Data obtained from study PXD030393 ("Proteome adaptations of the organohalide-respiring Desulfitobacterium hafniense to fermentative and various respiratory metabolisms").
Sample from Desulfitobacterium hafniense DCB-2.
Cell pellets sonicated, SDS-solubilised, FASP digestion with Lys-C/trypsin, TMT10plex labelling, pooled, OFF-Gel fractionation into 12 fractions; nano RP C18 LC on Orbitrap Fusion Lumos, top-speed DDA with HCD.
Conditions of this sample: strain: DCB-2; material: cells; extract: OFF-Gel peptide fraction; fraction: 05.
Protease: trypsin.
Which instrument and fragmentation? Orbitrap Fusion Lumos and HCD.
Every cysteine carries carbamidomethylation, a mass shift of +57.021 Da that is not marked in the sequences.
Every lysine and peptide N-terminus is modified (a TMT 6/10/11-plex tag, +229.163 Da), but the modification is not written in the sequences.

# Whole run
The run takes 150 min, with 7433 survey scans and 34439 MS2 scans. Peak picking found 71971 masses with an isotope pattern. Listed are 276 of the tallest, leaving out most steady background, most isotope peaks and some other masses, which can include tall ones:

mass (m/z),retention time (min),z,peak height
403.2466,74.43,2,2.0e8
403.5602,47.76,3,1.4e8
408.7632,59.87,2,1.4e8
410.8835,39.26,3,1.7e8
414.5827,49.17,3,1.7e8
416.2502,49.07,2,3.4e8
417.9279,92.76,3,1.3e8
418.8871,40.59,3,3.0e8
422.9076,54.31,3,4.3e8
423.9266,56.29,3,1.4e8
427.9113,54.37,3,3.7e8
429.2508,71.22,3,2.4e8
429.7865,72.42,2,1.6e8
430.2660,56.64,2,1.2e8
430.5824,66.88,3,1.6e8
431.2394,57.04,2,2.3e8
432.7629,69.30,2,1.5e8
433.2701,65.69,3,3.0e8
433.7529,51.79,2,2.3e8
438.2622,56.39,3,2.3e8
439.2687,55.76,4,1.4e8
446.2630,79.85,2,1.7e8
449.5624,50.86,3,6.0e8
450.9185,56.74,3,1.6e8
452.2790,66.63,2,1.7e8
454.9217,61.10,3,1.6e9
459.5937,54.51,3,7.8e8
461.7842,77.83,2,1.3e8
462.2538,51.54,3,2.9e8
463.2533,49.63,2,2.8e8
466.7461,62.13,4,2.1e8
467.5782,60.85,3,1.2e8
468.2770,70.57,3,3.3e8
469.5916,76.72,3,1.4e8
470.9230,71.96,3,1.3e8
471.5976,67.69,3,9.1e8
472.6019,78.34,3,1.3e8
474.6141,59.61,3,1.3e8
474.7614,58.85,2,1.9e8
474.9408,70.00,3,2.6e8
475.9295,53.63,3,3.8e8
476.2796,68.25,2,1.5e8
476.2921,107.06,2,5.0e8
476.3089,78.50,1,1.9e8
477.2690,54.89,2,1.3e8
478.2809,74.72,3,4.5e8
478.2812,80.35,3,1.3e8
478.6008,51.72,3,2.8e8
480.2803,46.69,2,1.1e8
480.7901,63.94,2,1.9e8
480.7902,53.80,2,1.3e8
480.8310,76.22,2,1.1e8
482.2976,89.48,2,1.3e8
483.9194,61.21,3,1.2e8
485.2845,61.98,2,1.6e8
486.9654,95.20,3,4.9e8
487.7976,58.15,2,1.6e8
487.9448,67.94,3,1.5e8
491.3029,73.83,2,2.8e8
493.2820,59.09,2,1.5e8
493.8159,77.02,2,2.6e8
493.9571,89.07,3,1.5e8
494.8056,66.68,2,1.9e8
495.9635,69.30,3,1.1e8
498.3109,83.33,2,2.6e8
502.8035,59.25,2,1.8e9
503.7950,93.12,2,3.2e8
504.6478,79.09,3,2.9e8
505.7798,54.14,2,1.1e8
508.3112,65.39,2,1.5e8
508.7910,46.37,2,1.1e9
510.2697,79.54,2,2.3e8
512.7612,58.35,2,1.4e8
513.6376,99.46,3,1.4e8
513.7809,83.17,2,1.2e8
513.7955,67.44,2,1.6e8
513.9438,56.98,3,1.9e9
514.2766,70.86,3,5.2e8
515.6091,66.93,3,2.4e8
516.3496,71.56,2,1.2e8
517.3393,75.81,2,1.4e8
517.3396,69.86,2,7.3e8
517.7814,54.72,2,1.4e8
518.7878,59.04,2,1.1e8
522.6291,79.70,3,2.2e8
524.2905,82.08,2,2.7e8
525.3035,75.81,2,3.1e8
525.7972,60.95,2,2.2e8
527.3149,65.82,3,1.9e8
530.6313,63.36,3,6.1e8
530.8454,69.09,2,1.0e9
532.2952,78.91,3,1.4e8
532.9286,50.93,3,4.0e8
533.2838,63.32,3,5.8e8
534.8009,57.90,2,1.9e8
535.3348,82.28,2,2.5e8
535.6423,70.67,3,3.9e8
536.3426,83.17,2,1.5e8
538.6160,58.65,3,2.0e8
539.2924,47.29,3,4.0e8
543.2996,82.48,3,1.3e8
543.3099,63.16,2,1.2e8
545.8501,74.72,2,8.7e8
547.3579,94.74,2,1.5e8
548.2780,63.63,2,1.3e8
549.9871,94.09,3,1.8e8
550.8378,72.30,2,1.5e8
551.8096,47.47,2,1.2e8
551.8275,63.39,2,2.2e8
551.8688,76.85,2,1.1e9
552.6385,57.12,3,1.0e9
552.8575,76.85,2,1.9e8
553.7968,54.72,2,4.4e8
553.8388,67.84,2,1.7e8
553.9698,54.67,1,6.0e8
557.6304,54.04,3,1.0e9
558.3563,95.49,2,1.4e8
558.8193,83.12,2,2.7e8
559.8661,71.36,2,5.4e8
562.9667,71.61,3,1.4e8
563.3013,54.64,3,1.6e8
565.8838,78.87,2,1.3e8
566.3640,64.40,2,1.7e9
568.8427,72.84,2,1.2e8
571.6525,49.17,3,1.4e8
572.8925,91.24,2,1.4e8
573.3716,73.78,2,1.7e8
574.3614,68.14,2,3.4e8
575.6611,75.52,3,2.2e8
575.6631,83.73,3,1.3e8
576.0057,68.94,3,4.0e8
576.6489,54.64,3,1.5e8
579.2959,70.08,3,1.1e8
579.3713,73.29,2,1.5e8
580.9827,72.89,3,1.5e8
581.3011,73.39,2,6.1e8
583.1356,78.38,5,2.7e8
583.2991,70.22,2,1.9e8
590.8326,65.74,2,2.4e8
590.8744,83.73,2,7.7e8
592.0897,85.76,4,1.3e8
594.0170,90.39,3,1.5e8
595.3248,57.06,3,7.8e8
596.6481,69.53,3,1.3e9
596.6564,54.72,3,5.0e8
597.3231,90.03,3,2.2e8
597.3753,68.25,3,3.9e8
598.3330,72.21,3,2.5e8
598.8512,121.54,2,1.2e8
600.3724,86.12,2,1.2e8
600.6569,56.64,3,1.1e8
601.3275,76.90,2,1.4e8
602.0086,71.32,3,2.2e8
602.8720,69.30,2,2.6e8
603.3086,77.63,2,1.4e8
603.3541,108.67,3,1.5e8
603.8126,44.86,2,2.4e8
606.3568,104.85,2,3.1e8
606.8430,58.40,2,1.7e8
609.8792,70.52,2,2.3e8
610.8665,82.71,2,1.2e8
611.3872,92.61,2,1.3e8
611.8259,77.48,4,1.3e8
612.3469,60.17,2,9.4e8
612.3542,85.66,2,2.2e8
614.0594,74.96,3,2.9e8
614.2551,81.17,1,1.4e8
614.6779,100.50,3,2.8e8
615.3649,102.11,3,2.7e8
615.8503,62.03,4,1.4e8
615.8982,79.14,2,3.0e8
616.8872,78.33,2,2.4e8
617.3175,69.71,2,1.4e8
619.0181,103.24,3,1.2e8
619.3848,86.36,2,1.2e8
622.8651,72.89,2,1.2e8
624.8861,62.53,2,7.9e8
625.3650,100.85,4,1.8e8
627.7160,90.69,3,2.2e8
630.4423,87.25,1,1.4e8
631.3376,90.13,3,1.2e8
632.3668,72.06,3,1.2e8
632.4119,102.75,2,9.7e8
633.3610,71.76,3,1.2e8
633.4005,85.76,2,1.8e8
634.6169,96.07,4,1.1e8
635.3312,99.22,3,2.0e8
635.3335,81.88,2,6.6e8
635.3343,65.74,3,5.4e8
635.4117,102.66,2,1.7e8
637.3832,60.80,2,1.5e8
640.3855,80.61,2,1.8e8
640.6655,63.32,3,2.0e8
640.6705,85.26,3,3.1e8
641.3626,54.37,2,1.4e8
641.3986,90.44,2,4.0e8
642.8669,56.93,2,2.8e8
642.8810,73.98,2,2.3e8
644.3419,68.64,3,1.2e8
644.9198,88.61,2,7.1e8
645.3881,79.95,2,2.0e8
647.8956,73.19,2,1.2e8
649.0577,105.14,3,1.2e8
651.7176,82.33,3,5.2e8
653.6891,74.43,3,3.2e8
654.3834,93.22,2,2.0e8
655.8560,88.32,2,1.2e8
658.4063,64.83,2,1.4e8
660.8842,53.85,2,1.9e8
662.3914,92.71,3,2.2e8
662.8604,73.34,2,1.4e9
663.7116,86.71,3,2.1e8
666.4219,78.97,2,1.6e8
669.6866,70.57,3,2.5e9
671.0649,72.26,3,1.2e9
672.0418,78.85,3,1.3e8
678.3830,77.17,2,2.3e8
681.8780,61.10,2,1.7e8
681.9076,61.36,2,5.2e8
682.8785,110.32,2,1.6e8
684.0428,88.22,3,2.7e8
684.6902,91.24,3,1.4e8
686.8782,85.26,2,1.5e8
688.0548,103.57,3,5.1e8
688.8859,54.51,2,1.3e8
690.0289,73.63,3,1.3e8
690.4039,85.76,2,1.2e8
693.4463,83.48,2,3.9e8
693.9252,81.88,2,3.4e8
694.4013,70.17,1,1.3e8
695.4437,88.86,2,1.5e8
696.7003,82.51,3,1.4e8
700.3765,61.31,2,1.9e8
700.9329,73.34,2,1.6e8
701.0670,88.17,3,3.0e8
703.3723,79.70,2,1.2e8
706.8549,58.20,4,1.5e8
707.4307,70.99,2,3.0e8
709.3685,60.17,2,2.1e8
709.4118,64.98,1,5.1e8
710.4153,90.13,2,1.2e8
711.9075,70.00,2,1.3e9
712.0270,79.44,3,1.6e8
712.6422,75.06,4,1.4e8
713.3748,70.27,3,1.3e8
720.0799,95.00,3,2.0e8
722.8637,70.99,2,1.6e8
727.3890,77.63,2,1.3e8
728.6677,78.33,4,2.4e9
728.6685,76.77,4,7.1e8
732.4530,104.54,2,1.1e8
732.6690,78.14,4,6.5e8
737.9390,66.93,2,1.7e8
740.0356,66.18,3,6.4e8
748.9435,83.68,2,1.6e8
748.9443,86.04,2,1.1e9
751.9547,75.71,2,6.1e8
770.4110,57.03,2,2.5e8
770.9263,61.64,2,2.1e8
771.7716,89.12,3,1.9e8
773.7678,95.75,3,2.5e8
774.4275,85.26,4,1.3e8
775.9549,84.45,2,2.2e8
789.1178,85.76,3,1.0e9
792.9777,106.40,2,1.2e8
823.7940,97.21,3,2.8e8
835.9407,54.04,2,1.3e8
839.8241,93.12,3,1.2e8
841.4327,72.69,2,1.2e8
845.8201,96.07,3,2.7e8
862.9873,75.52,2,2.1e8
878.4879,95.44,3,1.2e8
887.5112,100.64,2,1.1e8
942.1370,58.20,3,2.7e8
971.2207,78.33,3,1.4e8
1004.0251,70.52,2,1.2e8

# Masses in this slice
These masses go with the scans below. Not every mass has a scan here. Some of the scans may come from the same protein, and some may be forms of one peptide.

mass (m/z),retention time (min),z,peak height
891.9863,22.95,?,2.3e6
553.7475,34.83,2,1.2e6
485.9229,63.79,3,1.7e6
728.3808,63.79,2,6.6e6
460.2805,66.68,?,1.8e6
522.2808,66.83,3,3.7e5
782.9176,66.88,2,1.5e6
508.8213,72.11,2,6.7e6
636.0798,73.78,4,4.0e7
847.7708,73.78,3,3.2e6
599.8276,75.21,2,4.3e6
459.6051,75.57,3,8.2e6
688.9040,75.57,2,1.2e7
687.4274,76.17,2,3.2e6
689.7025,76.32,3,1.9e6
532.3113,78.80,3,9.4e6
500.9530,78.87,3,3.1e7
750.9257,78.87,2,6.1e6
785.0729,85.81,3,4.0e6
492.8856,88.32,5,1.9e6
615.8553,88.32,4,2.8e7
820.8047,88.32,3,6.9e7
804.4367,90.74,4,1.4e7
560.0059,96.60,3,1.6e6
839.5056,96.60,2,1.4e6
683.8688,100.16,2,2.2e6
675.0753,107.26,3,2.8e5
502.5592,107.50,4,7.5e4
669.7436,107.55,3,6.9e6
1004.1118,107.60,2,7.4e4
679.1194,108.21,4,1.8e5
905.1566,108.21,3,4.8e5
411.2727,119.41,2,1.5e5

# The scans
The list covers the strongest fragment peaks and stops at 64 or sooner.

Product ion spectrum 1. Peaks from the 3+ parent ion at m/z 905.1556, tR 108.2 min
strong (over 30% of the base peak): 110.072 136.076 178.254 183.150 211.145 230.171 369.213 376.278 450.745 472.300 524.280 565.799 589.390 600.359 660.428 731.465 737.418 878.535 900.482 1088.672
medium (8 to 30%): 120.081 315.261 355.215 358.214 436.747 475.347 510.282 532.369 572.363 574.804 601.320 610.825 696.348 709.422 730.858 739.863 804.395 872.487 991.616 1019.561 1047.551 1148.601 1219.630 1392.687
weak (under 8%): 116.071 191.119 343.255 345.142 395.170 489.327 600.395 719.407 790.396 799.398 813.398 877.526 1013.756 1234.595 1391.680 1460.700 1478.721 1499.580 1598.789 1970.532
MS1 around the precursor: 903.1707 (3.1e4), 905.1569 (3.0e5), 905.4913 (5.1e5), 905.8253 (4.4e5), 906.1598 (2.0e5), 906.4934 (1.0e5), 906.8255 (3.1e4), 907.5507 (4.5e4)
Fragment ions: imm H = 110.072 | imm F = 120.081 | imm Y = 136.076 | int(PI-CO) = 183.150 | int(PI) = 211.145 | cleaved tag = 230.171 | a1 = 315.261 | b1 = 343.255 | int(TAGD) = 345.142 | int(FPI) = 358.214 | b4²⁺ = 369.213 | y1 = 376.278 | int(EQH) = 395.170 | b5²⁺ = 450.745 | b2 = 472.300 | y2 = 475.347 | b6²⁺ = 524.280 | y3 = 532.369 | b7-H2O²⁺ = 565.799 | a3 = 572.363 | b7²⁺ = 574.804 | y4 = 589.390 | b3 = 600.359 | b8-H2O²⁺ = 601.320 | y5 = 660.428 | b10²⁺ = 696.348 | a4 = 709.422 | y12²⁺ = 719.407 | b11-H2O²⁺ = 730.858 | y6 = 731.465 | b4 = 737.418 | b11²⁺ = 739.863 | b12-H2O²⁺ = 804.395 | b12²⁺ = 813.398 | a5 = 872.487 | y7 = 878.535 | b5 = 900.482 | y8 = 991.616 | a6 = 1019.561 | b6 = 1047.551 | y9 = 1088.672 | b7 = 1148.601 | b8 = 1219.630 | b10 = 1391.680 | b11-H2O = 1460.700 | b11 = 1478.721
Leading candidate: IEQHYFTAGDSFPIFAAGGVK (99%)

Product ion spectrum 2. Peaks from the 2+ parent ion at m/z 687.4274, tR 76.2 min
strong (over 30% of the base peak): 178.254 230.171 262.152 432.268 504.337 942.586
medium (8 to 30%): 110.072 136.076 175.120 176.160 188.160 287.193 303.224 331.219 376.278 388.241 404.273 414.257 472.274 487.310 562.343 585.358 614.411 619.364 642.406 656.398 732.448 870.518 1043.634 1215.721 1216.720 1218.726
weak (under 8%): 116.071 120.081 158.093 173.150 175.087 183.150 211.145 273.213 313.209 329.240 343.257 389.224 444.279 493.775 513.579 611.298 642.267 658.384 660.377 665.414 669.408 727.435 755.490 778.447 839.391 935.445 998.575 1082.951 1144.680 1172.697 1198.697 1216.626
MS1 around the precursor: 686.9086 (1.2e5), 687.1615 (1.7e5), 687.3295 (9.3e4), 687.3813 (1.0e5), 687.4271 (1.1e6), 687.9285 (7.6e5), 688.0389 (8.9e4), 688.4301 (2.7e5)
Fragment ions: cleaved tag = 230.171 | a1 = 303.224 | b1 = 331.219 | y1 = 376.278 | a2 = 404.273 | b2-H2O = 414.257 | b2 = 432.268 | y2-NH3 = 487.310 | y2 = 504.337 | a4 = 614.411 | y3 = 619.364 | b4 = 642.406 | y4 = 732.448 | b5 = 755.490 | b6 = 870.518 | y6 = 942.586 | b7 = 998.575 | y7 = 1043.634
Leading candidate: TTPILDQK (99%)

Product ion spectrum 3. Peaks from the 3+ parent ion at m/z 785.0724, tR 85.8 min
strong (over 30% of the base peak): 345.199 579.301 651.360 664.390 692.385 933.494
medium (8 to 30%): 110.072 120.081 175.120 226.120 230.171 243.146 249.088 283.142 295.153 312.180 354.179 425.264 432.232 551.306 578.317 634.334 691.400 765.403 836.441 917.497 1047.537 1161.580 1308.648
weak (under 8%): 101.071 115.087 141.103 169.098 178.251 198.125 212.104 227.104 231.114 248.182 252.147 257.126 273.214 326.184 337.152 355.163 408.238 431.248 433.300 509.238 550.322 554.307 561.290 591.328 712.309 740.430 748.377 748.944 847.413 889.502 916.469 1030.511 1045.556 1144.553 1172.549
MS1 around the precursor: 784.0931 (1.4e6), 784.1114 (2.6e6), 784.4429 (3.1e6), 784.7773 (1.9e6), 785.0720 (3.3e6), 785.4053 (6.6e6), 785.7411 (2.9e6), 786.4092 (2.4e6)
Fragment ions: imm Q = 101.071 | imm H = 110.072 | imm F = 120.081 | int(PA-CO) = 141.103 | int(PA) = 169.098 | y1 = 175.120 | int(PQ-CO) = 198.125 | int(NP) = 212.104 | int(PQ) = 226.120 | int(PE) = 227.104 | cleaved tag = 230.171 | int(QQ) = 257.126 | int(NPA) = 283.142 | y2-NH3 = 295.153 | y2 = 312.180 | y5²⁺ = 326.184 | b1 = 345.199 | int(PQQ) = 354.179 | y3-NH3 = 408.238 | y3 = 425.264 | b2 = 432.232 | int(PANPE) = 509.238 | a3 = 551.306 | y4 = 554.307 | b3-H2O = 561.290 | b3 = 579.301 | y5-NH3 = 634.334 | y5 = 651.360 | a4 = 664.390 | b4 = 692.385 | y6-NH3 = 748.377 | y6 = 765.403 | y7 = 836.441 | a6 = 889.502 | y8-NH3 = 916.469 | b6 = 917.497 | y8 = 933.494 | y9-NH3 = 1030.511 | b7 = 1045.556 | y9 = 1047.537 | y10-NH3 = 1144.553 | y10 = 1161.580 | y11 = 1308.648
Leading candidate: N(+0.98)SFIPQQFNNPANPEIHR (99%)

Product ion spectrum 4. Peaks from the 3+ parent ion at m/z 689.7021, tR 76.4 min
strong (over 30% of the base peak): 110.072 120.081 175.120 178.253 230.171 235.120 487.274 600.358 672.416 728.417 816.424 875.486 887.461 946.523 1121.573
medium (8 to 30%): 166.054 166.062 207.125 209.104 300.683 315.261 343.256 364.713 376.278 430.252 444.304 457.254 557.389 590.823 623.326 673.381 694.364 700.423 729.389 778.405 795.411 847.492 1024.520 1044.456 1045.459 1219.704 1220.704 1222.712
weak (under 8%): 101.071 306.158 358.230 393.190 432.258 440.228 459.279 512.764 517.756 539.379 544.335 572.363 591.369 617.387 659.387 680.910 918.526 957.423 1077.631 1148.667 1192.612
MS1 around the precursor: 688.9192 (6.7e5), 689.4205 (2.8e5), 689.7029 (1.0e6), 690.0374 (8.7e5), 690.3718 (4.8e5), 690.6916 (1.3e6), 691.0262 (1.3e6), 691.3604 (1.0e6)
Fragment ions: imm Q = 101.071 | imm H = 110.072 | imm F = 120.081 | y1 = 175.120 | int(PH-CO) = 207.125 | int(HA) = 209.104 | cleaved tag = 230.171 | int(PH) = 235.120 | int(APH) = 306.158 | b2 = 358.230 | int(PHAS) = 393.190 | a3 = 459.279 | b3 = 487.274 | y10²⁺ = 512.764 | a4 = 572.363 | b9²⁺ = 590.823 | b4 = 600.358 | a5 = 700.423 | b5 = 728.417 | y7 = 729.389 | y8 = 816.424 | a6 = 847.492 | b6 = 875.486 | y9 = 887.461 | a7 = 918.526 | b7 = 946.523 | y10 = 1024.520 | y11 = 1121.573 | y12 = 1192.612
Leading candidate: GAEIQFAPHASPVVSGDR (99%)

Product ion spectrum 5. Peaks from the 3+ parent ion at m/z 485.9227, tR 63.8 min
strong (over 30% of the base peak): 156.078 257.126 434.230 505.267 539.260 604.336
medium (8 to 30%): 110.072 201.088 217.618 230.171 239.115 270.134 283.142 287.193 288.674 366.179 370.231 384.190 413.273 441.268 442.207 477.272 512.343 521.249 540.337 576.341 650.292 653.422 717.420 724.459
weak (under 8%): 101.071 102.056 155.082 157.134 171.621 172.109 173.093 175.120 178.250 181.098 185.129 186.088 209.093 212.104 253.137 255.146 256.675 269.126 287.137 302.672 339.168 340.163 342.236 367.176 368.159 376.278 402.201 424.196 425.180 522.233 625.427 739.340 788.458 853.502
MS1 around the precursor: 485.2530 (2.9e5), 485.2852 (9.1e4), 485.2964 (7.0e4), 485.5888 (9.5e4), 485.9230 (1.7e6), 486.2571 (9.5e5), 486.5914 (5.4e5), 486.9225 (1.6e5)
Fragment ions: imm Q = 101.071 | imm E = 102.056 | imm H = 110.072 | int(PG) = 155.082 | y1 = 156.078 | int(LA-CO) = 157.134 | int(AE-CO) = 173.093 | int(LA) = 185.129 | int(GQ) = 186.088 | int(AE) = 201.088 | cleaved tag = 230.171 | y2-H2O = 239.115 | y2 = 257.126 | int(GQT-H2O) = 269.126 | y5²⁺ = 270.134 | int(PGQ) = 283.142 | int(GQT) = 287.137 | b1 = 287.193 | y3-H2O = 367.176 | y3-NH3 = 368.159 | b2-CH4SO = 370.231 | int(PGQT) = 384.190 | y4-H2O = 424.196 | y4-NH3 = 425.180 | b2 = 434.230 | b3-CH4SO = 441.268 | y4 = 442.207 | a3 = 477.272 | b3 = 505.267 | y5-H2O = 521.249 | y5-NH3 = 522.233 | y5 = 539.260 | b4-CH4SO = 540.337 | a4 = 576.341 | b4 = 604.336 | y6-H2O = 650.292 | b5-CH4SO = 653.422 | b5 = 717.420 | b6-CH4SO = 724.459 | y7 = 739.340 | b6 = 788.458 | b7-CH4SO = 853.502
Leading candidate: GM(+15.99)AVLAEPGQTH (99%)

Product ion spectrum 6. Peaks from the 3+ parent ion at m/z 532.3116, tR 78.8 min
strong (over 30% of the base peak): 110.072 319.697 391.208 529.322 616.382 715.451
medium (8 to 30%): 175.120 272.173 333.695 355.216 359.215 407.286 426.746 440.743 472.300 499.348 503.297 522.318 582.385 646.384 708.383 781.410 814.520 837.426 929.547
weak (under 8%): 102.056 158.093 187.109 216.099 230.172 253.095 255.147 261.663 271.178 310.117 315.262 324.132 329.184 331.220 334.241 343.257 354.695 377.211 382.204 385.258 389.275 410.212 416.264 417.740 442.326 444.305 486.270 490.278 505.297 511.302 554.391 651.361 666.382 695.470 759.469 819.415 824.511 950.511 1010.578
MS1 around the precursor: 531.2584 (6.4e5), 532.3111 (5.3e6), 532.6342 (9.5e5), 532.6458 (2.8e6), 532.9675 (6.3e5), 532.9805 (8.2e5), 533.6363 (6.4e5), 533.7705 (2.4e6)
Fragment ions: imm E = 102.056 | imm H = 110.072 | y1-NH3 = 158.093 | y1 = 175.120 | int(SQ) = 216.099 | cleaved tag = 230.172 | int(HD) = 253.095 | y2-NH3 = 271.178 | int(GHD) = 310.117 | int(LSQ) = 329.184 | a1 = 331.220 | b4²⁺ = 333.695 | b1 = 359.215 | b5-H2O²⁺ = 382.204 | b5²⁺ = 391.208 | y3 = 416.264 | b6²⁺ = 440.743 | a2 = 444.305 | b2 = 472.300 | y4-NH3 = 486.270 | b7²⁺ = 490.278 | y4 = 503.297 | b3 = 529.322 | y5 = 616.382 | b4 = 666.382 | y6 = 715.451 | b5 = 781.410 | y7 = 814.520 | y8 = 929.547
Leading candidate: EIGHDVVLSQLR (99%)

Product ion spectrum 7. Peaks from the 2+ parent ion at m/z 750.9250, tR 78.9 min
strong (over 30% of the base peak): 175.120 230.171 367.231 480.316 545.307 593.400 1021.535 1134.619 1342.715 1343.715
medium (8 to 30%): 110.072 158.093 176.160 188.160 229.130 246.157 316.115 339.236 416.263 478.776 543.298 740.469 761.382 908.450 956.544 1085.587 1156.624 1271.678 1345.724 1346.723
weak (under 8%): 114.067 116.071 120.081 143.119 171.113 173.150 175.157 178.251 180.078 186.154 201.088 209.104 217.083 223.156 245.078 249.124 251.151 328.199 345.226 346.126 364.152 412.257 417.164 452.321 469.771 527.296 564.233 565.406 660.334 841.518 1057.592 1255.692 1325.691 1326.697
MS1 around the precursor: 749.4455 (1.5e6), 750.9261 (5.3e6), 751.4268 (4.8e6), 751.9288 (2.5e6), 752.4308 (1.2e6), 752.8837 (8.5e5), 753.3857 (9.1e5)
Fragment ions: imm H = 110.072 | imm F = 120.081 | int(AV-CO) = 143.119 | y1-NH3 = 158.093 | int(AV) = 171.113 | y1 = 175.120 | int(EA) = 201.088 | int(TD) = 217.083 | y2-NH3 = 229.130 | cleaved tag = 230.171 | int(DE) = 245.078 | y2 = 246.157 | int(FT) = 249.124 | int(DEA) = 316.115 | y3-NH3 = 328.199 | a1 = 339.236 | y3 = 345.226 | int(TDE) = 346.126 | int(FTD) = 364.152 | b1 = 367.231 | b5-H2O²⁺ = 412.257 | y4 = 416.263 | int(TDEA) = 417.164 | a2 = 452.321 | b6-H2O²⁺ = 469.771 | b6²⁺ = 478.776 | b2 = 480.316 | y5-H2O = 527.296 | b7²⁺ = 543.298 | y5 = 545.307 | a3 = 565.406 | b3 = 593.400 | y6 = 660.334 | b4 = 740.469 | y7 = 761.382 | b5 = 841.518 | y8 = 908.450 | b6 = 956.544 | y9 = 1021.535 | a7 = 1057.592 | b7 = 1085.587 | y10 = 1134.619 | b8 = 1156.624 | b9 = 1255.692
Leading candidate: HLLFTDEAVAR (99%)

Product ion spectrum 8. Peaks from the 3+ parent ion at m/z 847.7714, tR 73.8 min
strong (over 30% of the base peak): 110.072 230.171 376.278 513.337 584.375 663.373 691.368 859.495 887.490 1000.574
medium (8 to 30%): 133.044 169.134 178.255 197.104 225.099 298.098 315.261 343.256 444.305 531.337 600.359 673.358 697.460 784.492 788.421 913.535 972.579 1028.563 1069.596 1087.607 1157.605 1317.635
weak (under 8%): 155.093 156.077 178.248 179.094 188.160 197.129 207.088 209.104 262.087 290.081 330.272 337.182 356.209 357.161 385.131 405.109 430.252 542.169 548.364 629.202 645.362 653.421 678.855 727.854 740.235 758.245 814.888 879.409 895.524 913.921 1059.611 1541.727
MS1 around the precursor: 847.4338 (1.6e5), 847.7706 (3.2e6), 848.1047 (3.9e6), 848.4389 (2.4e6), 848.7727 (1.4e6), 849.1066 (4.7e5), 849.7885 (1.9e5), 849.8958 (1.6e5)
Fragment ions: imm H = 110.072 | imm C(cam) = 133.044 | int(PV-CO) = 169.134 | int(SH-CO) = 197.104 | int(PV) = 197.129 | int(SH-H2O) = 207.088 | int(AH) = 209.104 | int(SH) = 225.099 | cleaved tag = 230.171 | int(CE-CO) = 262.087 | int(CE) = 290.081 | int(HC) = 298.098 | a1 = 315.261 | b1 = 343.256 | int(CPV) = 357.161 | y1 = 376.278 | int(SHC) = 385.131 | int(CED) = 405.109 | b2 = 444.305 | y2 = 513.337 | b3 = 531.337 | int(HCED) = 542.169 | y3 = 584.375 | a4 = 663.373 | b4-H2O = 673.358 | b4 = 691.368 | y4 = 697.460 | y10²⁺ = 727.854 | y5 = 784.492 | b5 = 788.421 | b12²⁺ = 814.888 | a6 = 859.495 | b13²⁺ = 879.409 | b6 = 887.490 | y6-H2O = 895.524 | y6 = 913.535 | b14-H2O²⁺ = 913.921 | a7 = 972.579 | b7 = 1000.574 | y7 = 1028.563 | a8 = 1059.611 | b8-H2O = 1069.596 | b8 = 1087.607 | y8 = 1157.605 | y9 = 1317.635 | y11 = 1541.727
Leading candidate: LTSCPVISHCEDESLAHK (99%)

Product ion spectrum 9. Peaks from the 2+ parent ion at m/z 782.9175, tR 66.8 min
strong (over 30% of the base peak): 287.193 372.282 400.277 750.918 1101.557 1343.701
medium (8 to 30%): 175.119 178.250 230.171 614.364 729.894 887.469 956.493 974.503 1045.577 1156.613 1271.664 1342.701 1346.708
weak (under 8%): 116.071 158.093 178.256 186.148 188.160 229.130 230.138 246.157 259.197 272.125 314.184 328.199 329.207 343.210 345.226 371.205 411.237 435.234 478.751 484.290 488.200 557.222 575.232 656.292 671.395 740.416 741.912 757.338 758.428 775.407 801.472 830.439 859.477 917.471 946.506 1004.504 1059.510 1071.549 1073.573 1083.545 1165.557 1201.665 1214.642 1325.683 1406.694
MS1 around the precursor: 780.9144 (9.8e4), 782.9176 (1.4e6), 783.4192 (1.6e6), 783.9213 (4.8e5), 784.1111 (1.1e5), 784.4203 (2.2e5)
Fragment ions: y1-NH3 = 158.093 | y1 = 175.119 | y2-NH3 = 229.130 | cleaved tag = 230.171 | y2 = 246.157 | a1 = 259.197 | int(PSS) = 272.125 | b1 = 287.193 | y3-NH3 = 328.199 | y3 = 345.226 | a2 = 372.282 | b2 = 400.277 | int(PSSSE) = 488.200 | int(PSSSES) = 575.232 | y6-CH4SO = 614.364 | b5 = 671.395 | b6-H2O = 740.416 | parent-CH4SO²⁺ = 750.918 | b6 = 758.428 | y8-CH4SO = 830.439 | a7 = 859.477 | b7 = 887.469 | y9-CH4SO = 917.471 | a8 = 946.506 | b8-H2O = 956.493 | b8 = 974.503 | y10-CH4SO = 1004.504 | a9 = 1045.577 | b9 = 1073.573 | y11-CH4SO = 1101.557 | b10-CH4SO = 1156.613 | y11 = 1165.557 | y12-CH4SO = 1214.642
Leading candidate: GIPSSSESVM(+15.99)VAR (99%)

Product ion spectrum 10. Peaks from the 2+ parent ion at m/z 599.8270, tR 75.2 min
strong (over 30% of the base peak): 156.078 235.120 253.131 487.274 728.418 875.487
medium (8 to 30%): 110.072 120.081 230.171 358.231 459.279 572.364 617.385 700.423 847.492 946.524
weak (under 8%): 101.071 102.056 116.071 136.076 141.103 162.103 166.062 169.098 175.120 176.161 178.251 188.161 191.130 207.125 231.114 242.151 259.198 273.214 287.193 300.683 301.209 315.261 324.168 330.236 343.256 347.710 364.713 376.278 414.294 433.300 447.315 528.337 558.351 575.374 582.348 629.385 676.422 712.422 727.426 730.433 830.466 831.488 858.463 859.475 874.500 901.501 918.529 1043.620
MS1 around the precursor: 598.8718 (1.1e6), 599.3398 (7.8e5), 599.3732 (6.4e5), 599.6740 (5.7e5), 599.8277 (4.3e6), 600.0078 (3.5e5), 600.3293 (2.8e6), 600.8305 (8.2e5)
Relative to scan 4, this peptide measures about 868.45 Da lighter. Shared peaks include that scan's b2, b3, b5, b6 and b7. Shifted by that mass: scan 4's y10 to 156.078 (y1 here), y11 to 253.131 (y2 here), y12 to 324.168 (y3 here).
Fragment ions: imm Q = 101.071 | imm E = 102.056 | imm H = 110.072 | imm F = 120.081 | int(AP-CO) = 141.103 | y1 = 156.078 | int(AP) = 169.098 | cleaved tag = 230.171 | y2-H2O = 235.120 | int(IQ) = 242.151 | y2 = 253.131 | a1 = 259.198 | b1 = 287.193 | y3 = 324.168 | a2 = 330.236 | b2 = 358.231 | a3 = 459.279 | b3 = 487.274 | b4-H2O = 582.348 | a5 = 700.423 | b5 = 728.418 | a6 = 847.492 | b6-NH3 = 858.463 | b6 = 875.487 | a7 = 918.529 | b7 = 946.524
Leading candidate: GAEIQFAPH (99%)

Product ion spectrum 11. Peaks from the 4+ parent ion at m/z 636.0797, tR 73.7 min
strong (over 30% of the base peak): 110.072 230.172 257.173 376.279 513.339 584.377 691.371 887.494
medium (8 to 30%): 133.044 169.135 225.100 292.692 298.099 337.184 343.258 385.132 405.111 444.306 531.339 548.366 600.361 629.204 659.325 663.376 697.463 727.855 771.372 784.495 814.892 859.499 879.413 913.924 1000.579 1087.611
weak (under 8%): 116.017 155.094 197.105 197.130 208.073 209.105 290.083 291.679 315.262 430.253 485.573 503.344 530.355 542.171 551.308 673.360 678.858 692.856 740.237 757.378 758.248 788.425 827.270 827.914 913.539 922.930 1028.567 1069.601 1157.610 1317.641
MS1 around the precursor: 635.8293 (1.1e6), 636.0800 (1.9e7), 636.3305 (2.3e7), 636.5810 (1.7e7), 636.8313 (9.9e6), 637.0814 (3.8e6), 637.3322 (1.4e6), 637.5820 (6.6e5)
The same neutral mass as scan 8, at another charge and at about the same time. Recurring here: that scan's y3, y4, y5, y6, y7, y8, y9 and y10²⁺.
Fragment ions: imm H = 110.072 | imm C(cam) = 133.044 | int(PV-CO) = 169.135 | int(SH-CO) = 197.105 | int(PV) = 197.130 | int(AH) = 209.105 | int(SH) = 225.100 | cleaved tag = 230.172 | y2²⁺ = 257.173 | int(CE) = 290.083 | y3²⁺ = 292.692 | int(HC) = 298.099 | a1 = 315.262 | b1 = 343.258 | y1 = 376.279 | int(SHC) = 385.132 | int(CED) = 405.111 | b2 = 444.306 | y10³⁺ = 485.573 | a3 = 503.344 | y2 = 513.339 | b3 = 531.339 | int(HCED) = 542.171 | y3 = 584.377 | y9²⁺ = 659.325 | a4 = 663.376 | b4-H2O = 673.360 | b4 = 691.371 | b10²⁺ = 692.856 | y4 = 697.463 | y10²⁺ = 727.855 | b11²⁺ = 757.378 | y11²⁺ = 771.372 | y5 = 784.495 | b5 = 788.425 | b12²⁺ = 814.892 | y12²⁺ = 827.914 | a6 = 859.499 | b13²⁺ = 879.413 | b6 = 887.494 | y6 = 913.539 | b14-H2O²⁺ = 913.924 | b14²⁺ = 922.930 | b7 = 1000.579 | y7 = 1028.567 | b8-H2O = 1069.601 | b8 = 1087.611 | y8 = 1157.610 | y9 = 1317.641
Leading candidate: LTSCPVISHCEDESLAHK (99%)

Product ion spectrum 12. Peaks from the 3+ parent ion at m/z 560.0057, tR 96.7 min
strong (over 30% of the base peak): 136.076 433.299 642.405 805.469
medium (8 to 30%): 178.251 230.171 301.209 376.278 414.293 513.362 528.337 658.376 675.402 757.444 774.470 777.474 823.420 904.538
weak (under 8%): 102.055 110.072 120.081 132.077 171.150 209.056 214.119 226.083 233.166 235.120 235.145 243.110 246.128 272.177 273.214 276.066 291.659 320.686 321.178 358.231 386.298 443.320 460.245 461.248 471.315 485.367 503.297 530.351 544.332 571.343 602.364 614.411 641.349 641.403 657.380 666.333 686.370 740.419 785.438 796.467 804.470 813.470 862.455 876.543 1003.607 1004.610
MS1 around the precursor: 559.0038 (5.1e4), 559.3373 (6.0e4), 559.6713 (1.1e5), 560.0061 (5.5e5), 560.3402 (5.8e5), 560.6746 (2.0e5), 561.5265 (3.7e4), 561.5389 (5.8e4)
Fragment ions: imm E = 102.055 | imm Y = 136.076 | int(VN) = 214.119 | cleaved tag = 230.171 | int(NQ) = 243.110 | a1 = 273.214 | b1 = 301.209 | y1 = 376.278 | a2 = 386.298 | b2 = 414.293 | y2 = 433.299 | a3 = 485.367 | b3 = 513.362 | y3-NH3 = 544.332 | a4 = 614.411 | b4 = 642.405 | y4-NH3 = 658.376 | y4 = 675.402 | y5-NH3 = 757.444 | y5 = 774.470 | a5 = 777.474 | b5 = 805.469 | a6 = 876.543 | b6 = 904.538 | b7 = 1003.607 | b7 M+1 = 1004.610
Leading candidate: ALVEYVVNQGK (99%)

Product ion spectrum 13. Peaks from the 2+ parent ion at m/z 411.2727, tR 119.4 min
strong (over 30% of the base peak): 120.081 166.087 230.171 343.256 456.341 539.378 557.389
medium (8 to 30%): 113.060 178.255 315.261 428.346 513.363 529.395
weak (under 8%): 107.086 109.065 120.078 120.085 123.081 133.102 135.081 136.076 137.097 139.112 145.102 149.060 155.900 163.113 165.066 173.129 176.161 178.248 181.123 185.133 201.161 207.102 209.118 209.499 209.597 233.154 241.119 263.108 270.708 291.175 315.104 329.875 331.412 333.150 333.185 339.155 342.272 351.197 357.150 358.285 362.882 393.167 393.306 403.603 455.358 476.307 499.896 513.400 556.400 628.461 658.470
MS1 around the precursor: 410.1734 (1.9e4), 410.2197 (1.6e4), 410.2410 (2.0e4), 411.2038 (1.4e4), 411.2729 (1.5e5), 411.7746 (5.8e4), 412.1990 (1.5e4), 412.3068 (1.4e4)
Fragment ions: no ion series assigned
Leading candidate: unidentified

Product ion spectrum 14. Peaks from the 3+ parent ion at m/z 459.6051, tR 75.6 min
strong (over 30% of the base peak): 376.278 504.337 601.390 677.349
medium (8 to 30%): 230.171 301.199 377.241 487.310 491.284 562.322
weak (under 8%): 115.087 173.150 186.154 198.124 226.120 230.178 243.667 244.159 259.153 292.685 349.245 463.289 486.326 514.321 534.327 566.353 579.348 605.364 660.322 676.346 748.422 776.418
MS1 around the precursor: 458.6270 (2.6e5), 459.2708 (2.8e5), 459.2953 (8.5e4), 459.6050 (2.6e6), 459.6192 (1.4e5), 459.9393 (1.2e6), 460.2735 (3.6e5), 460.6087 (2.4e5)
Fragment ions: int(PQ-CO) = 198.124 | int(PQ) = 226.120 | cleaved tag = 230.171 | y2-NH3²⁺ = 244.159 | y3-NH3²⁺ = 292.685 | y3²⁺ = 301.199 | a1 = 349.245 | y1 = 376.278 | b1 = 377.241 | a2 = 463.289 | y2-H2O = 486.326 | y2-NH3 = 487.310 | b2 = 491.284 | y2 = 504.337 | a3 = 534.327 | b3 = 562.322 | y3 = 601.390 | b4-NH3 = 660.322 | b4 = 677.349 | a5 = 748.422 | b5 = 776.418
Leading candidate: FNADVPQK (99%)

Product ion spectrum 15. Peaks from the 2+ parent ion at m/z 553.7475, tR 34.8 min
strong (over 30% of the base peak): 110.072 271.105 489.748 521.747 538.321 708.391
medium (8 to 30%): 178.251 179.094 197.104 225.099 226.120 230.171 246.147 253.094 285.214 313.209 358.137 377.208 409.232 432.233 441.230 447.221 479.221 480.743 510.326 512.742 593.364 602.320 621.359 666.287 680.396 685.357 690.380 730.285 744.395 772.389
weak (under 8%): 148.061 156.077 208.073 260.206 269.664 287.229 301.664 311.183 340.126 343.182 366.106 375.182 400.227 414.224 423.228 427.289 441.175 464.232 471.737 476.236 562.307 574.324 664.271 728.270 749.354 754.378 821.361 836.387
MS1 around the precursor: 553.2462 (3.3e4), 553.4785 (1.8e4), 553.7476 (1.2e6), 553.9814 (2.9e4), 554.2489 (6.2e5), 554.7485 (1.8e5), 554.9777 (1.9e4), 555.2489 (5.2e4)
Fragment ions: imm H = 110.072 | cleaved tag = 230.171 | y2-H2O = 253.094 | y2 = 271.105 | y3-H2O = 340.126 | y3 = 358.137 | b1 = 377.208 | y4-CH4SO = 441.175 | parent-CH4SO²⁺ = 521.747 | b3-CH4SO = 538.321 | a3 = 574.324 | b3 = 602.320 | y6-CH4SO = 666.287 | b4-CH4SO = 685.357 | y6 = 730.285 | b4 = 749.354 | b5-CH4SO = 772.389 | b5 = 836.387
Leading candidate: M(+15.99)PQM(+15.99)SHD (99%)

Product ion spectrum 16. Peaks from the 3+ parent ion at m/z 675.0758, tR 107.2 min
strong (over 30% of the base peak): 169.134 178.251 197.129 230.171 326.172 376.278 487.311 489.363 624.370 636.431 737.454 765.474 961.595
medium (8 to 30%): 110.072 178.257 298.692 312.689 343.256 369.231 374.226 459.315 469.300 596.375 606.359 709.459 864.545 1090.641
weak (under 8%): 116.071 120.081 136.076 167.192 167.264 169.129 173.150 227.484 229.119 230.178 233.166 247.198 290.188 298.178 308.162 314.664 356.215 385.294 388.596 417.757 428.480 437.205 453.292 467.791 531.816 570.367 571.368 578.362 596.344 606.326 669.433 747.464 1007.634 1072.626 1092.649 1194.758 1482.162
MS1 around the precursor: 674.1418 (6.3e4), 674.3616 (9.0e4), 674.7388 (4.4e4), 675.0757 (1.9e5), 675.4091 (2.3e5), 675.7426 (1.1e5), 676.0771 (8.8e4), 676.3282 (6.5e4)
Fragment ions: no ion series assigned
Leading candidate: not identified

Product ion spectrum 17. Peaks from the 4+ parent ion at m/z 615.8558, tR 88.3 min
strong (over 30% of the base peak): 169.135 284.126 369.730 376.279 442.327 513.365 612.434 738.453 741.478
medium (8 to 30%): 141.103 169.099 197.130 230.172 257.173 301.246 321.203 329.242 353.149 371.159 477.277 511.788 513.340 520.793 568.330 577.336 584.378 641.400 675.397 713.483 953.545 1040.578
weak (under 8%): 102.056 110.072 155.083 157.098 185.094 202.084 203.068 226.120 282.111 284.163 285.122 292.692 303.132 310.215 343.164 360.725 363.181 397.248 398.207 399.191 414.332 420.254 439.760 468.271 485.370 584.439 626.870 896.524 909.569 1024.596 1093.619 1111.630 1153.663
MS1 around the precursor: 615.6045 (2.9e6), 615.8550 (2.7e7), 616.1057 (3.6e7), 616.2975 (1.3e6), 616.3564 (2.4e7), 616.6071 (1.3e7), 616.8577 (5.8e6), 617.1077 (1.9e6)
Fragment ions: imm E = 102.056 | imm H = 110.072 | int(PA-CO) = 141.103 | int(PG) = 155.083 | int(SP-CO) = 157.098 | int(PA) = 169.099 | int(PV-CO) = 169.135 | int(SP) = 185.094 | int(PV) = 197.130 | int(SGG) = 202.084 | int(DS) = 203.068 | int(PGA) = 226.120 | cleaved tag = 230.172 | y2²⁺ = 257.173 | int(PAD) = 284.126 | int(SPV) = 284.163 | y3²⁺ = 292.692 | a1 = 301.246 | int(SGGT) = 303.132 | int(PVL) = 310.215 | y4²⁺ = 321.203 | b1 = 329.242 | int(PGAH) = 363.181 | y5²⁺ = 369.730 | int(PADS) = 371.159 | y1 = 376.279 | int(SPVL) = 397.248 | int(DSPV) = 399.191 | a2 = 414.332 | y6²⁺ = 420.254 | y7-H2O²⁺ = 439.760 | b2 = 442.327 | y8-H2O²⁺ = 468.271 | y8²⁺ = 477.277 | a3 = 485.370 | y9-H2O²⁺ = 511.788 | y2 = 513.340 | b3 = 513.365 | y9²⁺ = 520.793 | y10-H2O²⁺ = 568.330 | y10²⁺ = 577.336 | y3 = 584.378 | a4 = 584.439 | b4 = 612.434 | y11²⁺ = 626.870 | y4 = 641.400 | y12²⁺ = 675.397 | a5 = 713.483 | y5 = 738.453 | b5 = 741.478 | y7 = 896.524 | b7 = 909.569 | y8 = 953.545 | b8 = 1024.596 | y9 = 1040.578 | b9-H2O = 1093.619 | b9 = 1111.630 | y10 = 1153.663
Leading candidate: VIAVEPADSPVLSGGTPGAHK (99%)

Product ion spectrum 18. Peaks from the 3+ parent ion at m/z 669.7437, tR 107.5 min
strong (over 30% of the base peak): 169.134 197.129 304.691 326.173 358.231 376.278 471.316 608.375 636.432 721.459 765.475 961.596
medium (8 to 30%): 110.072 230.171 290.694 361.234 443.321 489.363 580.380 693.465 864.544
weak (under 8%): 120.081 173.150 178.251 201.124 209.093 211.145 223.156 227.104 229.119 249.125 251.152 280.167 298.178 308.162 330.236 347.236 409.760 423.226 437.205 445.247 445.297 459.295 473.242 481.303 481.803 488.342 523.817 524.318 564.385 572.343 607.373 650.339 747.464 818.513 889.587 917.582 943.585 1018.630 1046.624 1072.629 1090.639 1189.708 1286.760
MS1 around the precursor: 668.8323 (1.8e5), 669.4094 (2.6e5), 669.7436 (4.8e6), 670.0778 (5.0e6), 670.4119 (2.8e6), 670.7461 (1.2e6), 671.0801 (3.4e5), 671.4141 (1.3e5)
Fragment ions: imm H = 110.072 | imm F = 120.081 | int(PV-CO) = 169.134 | int(PV) = 197.129 | int(VE-CO) = 201.124 | int(EP-H2O) = 209.093 | int(IP) = 211.145 | int(IH-CO) = 223.156 | int(EP) = 227.104 | int(VE) = 229.119 | cleaved tag = 230.171 | int(IH) = 251.152 | b3²⁺ = 304.691 | int(PVE-H2O) = 308.162 | int(PVE) = 326.173 | a1 = 330.236 | b1 = 358.231 | b4²⁺ = 361.234 | y1 = 376.278 | b5²⁺ = 409.760 | int(PVEP) = 423.226 | a2 = 443.321 | b6²⁺ = 459.295 | b2 = 471.316 | int(PVEF) = 473.242 | y6²⁺ = 481.303 | y6²⁺ M+1 = 481.803 | y2 = 489.363 | b7²⁺ = 523.817 | b7²⁺ M+1 = 524.318 | b8²⁺ = 572.343 | a3 = 580.380 | b3 = 608.375 | y3 = 636.432 | a4 = 693.465 | b4 = 721.459 | y4-H2O = 747.464 | y4 = 765.475 | b5 = 818.513 | y5 = 864.544 | a6 = 889.587 | b6 = 917.582 | y6-H2O = 943.585 | y6 = 961.596 | a7 = 1018.630 | b7 = 1046.624 | y7-H2O = 1072.629 | y7 = 1090.639 | y8 = 1189.708 | y9 = 1286.760
Leading candidate: QIHIPVEPVEFLK (99%)

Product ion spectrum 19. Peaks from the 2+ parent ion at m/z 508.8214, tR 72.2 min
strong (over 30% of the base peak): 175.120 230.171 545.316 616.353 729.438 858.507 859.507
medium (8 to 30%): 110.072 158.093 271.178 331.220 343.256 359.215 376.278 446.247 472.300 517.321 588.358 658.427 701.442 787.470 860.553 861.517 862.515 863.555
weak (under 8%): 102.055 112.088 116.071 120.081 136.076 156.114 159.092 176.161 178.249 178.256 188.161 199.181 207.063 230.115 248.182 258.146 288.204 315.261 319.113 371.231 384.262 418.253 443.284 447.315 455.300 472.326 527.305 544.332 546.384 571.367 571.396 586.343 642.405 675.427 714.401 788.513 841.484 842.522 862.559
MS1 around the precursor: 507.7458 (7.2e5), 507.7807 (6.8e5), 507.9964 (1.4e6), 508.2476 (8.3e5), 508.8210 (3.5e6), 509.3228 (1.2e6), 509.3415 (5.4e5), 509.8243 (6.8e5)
Fragment ions: imm E = 102.055 | imm R-NH3 = 112.088 | y1-NH3 = 158.093 | y1 = 175.120 | cleaved tag = 230.171 | int(SVA) = 258.146 | y2-NH3 = 271.178 | y2 = 288.204 | a1 = 331.220 | b1 = 359.215 | int(SVAL) = 371.231 | y3-NH3 = 384.262 | a2 = 418.253 | b2 = 446.247 | y4-NH3 = 455.300 | y4 = 472.326 | a3 = 517.321 | b3-H2O = 527.305 | b3 = 545.316 | y5 = 571.396 | a4 = 588.358 | b4 = 616.353 | y6 = 658.427 | a5 = 701.442 | b5 = 729.438 | b6 = 842.522
Leading candidate: ESVALIR (99%)

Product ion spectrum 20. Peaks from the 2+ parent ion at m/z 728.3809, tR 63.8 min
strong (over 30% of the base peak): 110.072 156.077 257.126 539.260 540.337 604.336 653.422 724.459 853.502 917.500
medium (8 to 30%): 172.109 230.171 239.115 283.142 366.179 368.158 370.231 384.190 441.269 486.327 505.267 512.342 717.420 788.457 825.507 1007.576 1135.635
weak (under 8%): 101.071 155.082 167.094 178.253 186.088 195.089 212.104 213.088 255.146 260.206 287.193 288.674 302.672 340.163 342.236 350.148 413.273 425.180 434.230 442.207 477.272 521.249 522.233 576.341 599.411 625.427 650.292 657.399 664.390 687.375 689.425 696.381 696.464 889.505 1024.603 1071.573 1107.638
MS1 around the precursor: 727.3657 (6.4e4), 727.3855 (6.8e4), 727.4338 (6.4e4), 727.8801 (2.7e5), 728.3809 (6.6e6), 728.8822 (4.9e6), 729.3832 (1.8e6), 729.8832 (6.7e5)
The same neutral mass as scan 5, at another charge and at about the same time. Recurring here: that scan's b3, b4, b5, b6, y1, y2, y4 and y5.
Fragment ions: imm Q = 101.071 | imm H = 110.072 | int(PG) = 155.082 | y1 = 156.077 | int(GQ) = 186.088 | cleaved tag = 230.171 | y2-H2O = 239.115 | y2 = 257.126 | int(PGQ) = 283.142 | b1 = 287.193 | y3-NH3 = 368.158 | b2-CH4SO = 370.231 | int(PGQT) = 384.190 | y4-NH3 = 425.180 | b2 = 434.230 | b3-CH4SO = 441.269 | y4 = 442.207 | a3 = 477.272 | b3 = 505.267 | y5-H2O = 521.249 | y5-NH3 = 522.233 | y5 = 539.260 | b4-CH4SO = 540.337 | a4 = 576.341 | b4 = 604.336 | y6-H2O = 650.292 | b5-CH4SO = 653.422 | a5 = 689.425 | parent-CH4SO²⁺ = 696.381 | b5 = 717.420 | b6-CH4SO = 724.459 | b6 = 788.457 | b7-CH4SO = 853.502 | a7 = 889.505 | b7 = 917.500 | b9-CH4SO = 1007.576 | b9 = 1071.573 | b10-CH4SO = 1135.635
Leading candidate: GM(+15.99)AVLAEPGQTH (99%)

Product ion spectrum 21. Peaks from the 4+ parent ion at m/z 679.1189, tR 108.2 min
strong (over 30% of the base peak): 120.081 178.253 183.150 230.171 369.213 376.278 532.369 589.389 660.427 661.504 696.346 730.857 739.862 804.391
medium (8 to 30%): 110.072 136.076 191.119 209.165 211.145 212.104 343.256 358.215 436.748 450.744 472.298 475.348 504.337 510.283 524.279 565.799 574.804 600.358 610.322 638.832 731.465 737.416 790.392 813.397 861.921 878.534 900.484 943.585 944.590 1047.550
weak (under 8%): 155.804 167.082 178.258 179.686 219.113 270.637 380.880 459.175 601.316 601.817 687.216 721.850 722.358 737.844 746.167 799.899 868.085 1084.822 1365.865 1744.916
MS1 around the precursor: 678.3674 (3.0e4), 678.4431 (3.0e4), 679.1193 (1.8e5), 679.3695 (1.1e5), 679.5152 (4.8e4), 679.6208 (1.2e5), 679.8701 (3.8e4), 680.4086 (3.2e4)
Same neutral mass as scan 1, at another charge and at about the same time. Recurring here: that scan's b12²⁺, y1, y2, y3, y4, y5, y6 and y7.
Fragment ions: imm H = 110.072 | imm F = 120.081 | imm Y = 136.076 | int(PI-CO) = 183.150 | int(FA-CO) = 191.119 | int(PI) = 211.145 | int(FA) = 219.113 | cleaved tag = 230.171 | b1 = 343.256 | int(FPI) = 358.215 | b4²⁺ = 369.213 | y1 = 376.278 | b5²⁺ = 450.744 | b2 = 472.298 | y2 = 475.348 | b6²⁺ = 524.279 | y3 = 532.369 | b7-H2O²⁺ = 565.799 | b7²⁺ = 574.804 | y4 = 589.389 | b3 = 600.358 | b8-H2O²⁺ = 601.316 | b8-H2O²⁺ M+1 = 601.817 | b8²⁺ = 610.322 | b9²⁺ = 638.832 | y5 = 660.427 | b10²⁺ = 696.346 | b11-H2O²⁺ = 730.857 | y6 = 731.465 | b4 = 737.416 | b11²⁺ = 739.862 | b12-H2O²⁺ = 804.391 | b12²⁺ = 813.397 | b13²⁺ = 861.921 | y7 = 878.534 | b5 = 900.484 | b6 = 1047.550
Leading candidate: IEQHYFTAGDSFPIFAAGGVK (99%)

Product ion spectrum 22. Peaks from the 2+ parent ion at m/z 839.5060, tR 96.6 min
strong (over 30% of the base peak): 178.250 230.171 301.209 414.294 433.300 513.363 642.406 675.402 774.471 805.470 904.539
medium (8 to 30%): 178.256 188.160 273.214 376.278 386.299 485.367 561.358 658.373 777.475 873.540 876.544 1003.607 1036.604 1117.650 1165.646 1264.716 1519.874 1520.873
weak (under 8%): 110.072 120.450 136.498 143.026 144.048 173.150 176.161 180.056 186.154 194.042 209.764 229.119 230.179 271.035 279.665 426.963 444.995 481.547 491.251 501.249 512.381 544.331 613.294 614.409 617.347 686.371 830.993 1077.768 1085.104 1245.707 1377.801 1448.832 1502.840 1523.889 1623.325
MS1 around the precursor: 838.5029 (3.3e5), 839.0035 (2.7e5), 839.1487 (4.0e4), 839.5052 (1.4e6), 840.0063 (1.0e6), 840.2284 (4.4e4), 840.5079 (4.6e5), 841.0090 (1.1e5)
The same neutral mass as scan 12, in a different charge state and at about the same time. Shared peaks include that scan's b4, b5, b6, b7, y1, y2, y4 and y5.
Fragment ions: int(VE) = 229.119 | cleaved tag = 230.171 | a1 = 273.214 | b1 = 301.209 | y1 = 376.278 | a2 = 386.299 | b2 = 414.294 | y2 = 433.300 | a3 = 485.367 | int(VEYV) = 491.251 | b3 = 513.363 | y3-NH3 = 544.331 | y3 = 561.358 | a4 = 614.409 | b4 = 642.406 | y4-NH3 = 658.373 | y4 = 675.402 | y5 = 774.471 | a5 = 777.475 | b5 = 805.470 | parent-NH3²⁺ = 830.993 | y6 = 873.540 | a6 = 876.544 | b6 = 904.539 | b7 = 1003.607 | y7 = 1036.604 | b8 = 1117.650 | y8 = 1165.646 | b9 = 1245.707 | y9 = 1264.716 | y10 = 1377.801
Leading candidate: ALVEYVVNQGK (99%)

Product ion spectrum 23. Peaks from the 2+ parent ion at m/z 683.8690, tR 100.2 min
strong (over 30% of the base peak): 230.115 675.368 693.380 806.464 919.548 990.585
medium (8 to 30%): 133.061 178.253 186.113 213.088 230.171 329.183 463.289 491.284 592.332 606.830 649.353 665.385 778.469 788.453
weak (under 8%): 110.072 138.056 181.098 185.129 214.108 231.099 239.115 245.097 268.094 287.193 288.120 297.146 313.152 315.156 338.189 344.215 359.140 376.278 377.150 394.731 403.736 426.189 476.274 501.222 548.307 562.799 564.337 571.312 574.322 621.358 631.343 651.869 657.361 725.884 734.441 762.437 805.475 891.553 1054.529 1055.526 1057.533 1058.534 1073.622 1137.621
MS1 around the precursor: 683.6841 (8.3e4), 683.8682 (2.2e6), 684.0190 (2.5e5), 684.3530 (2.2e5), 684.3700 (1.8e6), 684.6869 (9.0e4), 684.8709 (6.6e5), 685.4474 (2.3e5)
Fragment ions: y1 = 133.061 | int(LA) = 185.129 | y2-NH3 = 213.088 | y2 = 230.115 | cleaved tag = 230.171 | int(M(+15.99)P) = 245.097 | b1 = 287.193 | y3-CH4SO = 313.152 | b2 = 344.215 | y3-H2O = 359.140 | y3 = 377.150 | a3 = 463.289 | b3 = 491.284 | a4 = 564.337 | b4-H2O = 574.322 | b4 = 592.332 | parent-CH4SO²⁺ = 651.869 | a5 = 665.385 | b5-H2O = 675.368 | b5 = 693.380 | a6 = 778.469 | b6-H2O = 788.453 | b6 = 806.464 | a7 = 891.553 | b7 = 919.548 | b8 = 990.585 | b9-CH4SO = 1073.622 | b9 = 1137.621
Leading candidate: GGFTTILAM(+15.99)PN (99%)

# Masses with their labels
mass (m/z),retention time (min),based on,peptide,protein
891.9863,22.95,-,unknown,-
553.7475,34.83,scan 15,M(+15.99)PQM(+15.99)SHD,Nitrilase/cyanide hydratase and apolipoprotein N-acyltransferase (B8G0R3)
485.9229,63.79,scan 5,GM(+15.99)AVLAEPGQTH,Cupin 2 conserved barrel domain protein (B8FVI4)
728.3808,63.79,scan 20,GM(+15.99)AVLAEPGQTH,Cupin 2 conserved barrel domain protein (B8FVI4)
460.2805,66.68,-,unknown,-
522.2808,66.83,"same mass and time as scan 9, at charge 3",GIPSSSESVM(+15.99)VAR,pyrC
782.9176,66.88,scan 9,GIPSSSESVM(+15.99)VAR,pyrC
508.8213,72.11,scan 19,ESVALIR,pyrC
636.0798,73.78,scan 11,LTSCPVISHCEDESLAHK,pyrC
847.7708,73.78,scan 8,LTSCPVISHCEDESLAHK,pyrC
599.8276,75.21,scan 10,GAEIQFAPH,Nitrilase/cyanide hydratase and apolipoprotein N-acyltransferase (B8G0R3)
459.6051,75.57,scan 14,FNADVPQK,Cupin 2 conserved barrel domain protein (B8FVI4)
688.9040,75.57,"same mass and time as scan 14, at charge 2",FNADVPQK,Cupin 2 conserved barrel domain protein (B8FVI4)
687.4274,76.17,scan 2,TTPILDQK,pyrC
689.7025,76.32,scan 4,GAEIQFAPHASPVVSGDR,Nitrilase/cyanide hydratase and apolipoprotein N-acyltransferase (B8G0R3)
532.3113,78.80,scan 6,EIGHDVVLSQLR,Tricarboxylic transport membrane protein (B8FR96)
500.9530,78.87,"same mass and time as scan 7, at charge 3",HLLFTDEAVAR,pyrC
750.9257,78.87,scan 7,HLLFTDEAVAR,pyrC
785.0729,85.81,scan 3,N(+0.98)SFIPQQFNNPANPEIHR,cysteine synthase (B8G0Z3)
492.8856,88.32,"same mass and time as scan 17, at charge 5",VIAVEPADSPVLSGGTPGAHK,cysteine synthase (B8G0Z3)
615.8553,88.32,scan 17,VIAVEPADSPVLSGGTPGAHK,cysteine synthase (B8G0Z3)
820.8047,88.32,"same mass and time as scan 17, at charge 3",VIAVEPADSPVLSGGTPGAHK,cysteine synthase (B8G0Z3)
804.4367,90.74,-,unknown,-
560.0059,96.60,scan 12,ALVEYVVNQGK,pyrC
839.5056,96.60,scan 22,ALVEYVVNQGK,pyrC
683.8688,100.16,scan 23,GGFTTILAM(+15.99)PN,pyrC
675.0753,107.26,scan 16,unknown,-
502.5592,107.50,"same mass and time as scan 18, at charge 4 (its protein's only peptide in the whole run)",QIHIPVEPVEFLK,Uncharacterized protein (B8FVT7) (rests on one peptide)
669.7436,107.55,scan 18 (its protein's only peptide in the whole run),QIHIPVEPVEFLK,Uncharacterized protein (B8FVT7) (rests on one peptide)
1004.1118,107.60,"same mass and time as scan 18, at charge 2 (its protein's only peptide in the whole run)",QIHIPVEPVEFLK,Uncharacterized protein (B8FVT7) (rests on one peptide)
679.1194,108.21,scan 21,IEQHYFTAGDSFPIFAAGGVK,Nitrilase/cyanide hydratase and apolipoprotein N-acyltransferase (B8G0R3)
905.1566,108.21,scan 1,IEQHYFTAGDSFPIFAAGGVK,Nitrilase/cyanide hydratase and apolipoprotein N-acyltransferase (B8G0R3)
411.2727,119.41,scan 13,unknown,-

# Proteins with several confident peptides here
- Scans 1, 4, 10, 15 and 21: 4 peptides of Nitrilase/cyanide hydratase and apolipoprotein N-acyltransferase (Dhaf_0264, B8G0R3). These scans cover residues 120-140, 162-179 and 283-289 of its 289 residues.
- Scans 2, 7, 8, 9, 11, 12, 19, 22 and 23: 7 peptides of Dihydroorotase (pyrC, B8FT12). These scans cover residues 92-121, 179-196, 212-224, 245-251 and 268-278 of its 434 residues.
- Scans 3 and 17: 2 peptides of cysteine synthase (Dhaf_1149, B8G0Z3). These scans cover residues 141-158 and 202-222 of its 311 residues.
- Scans 5, 14 and 20: 2 peptides of Cupin 2 conserved barrel domain protein (Dhaf_4381, B8FVI4). These scans cover residues 14-21 and 78-89 of its 117 residues.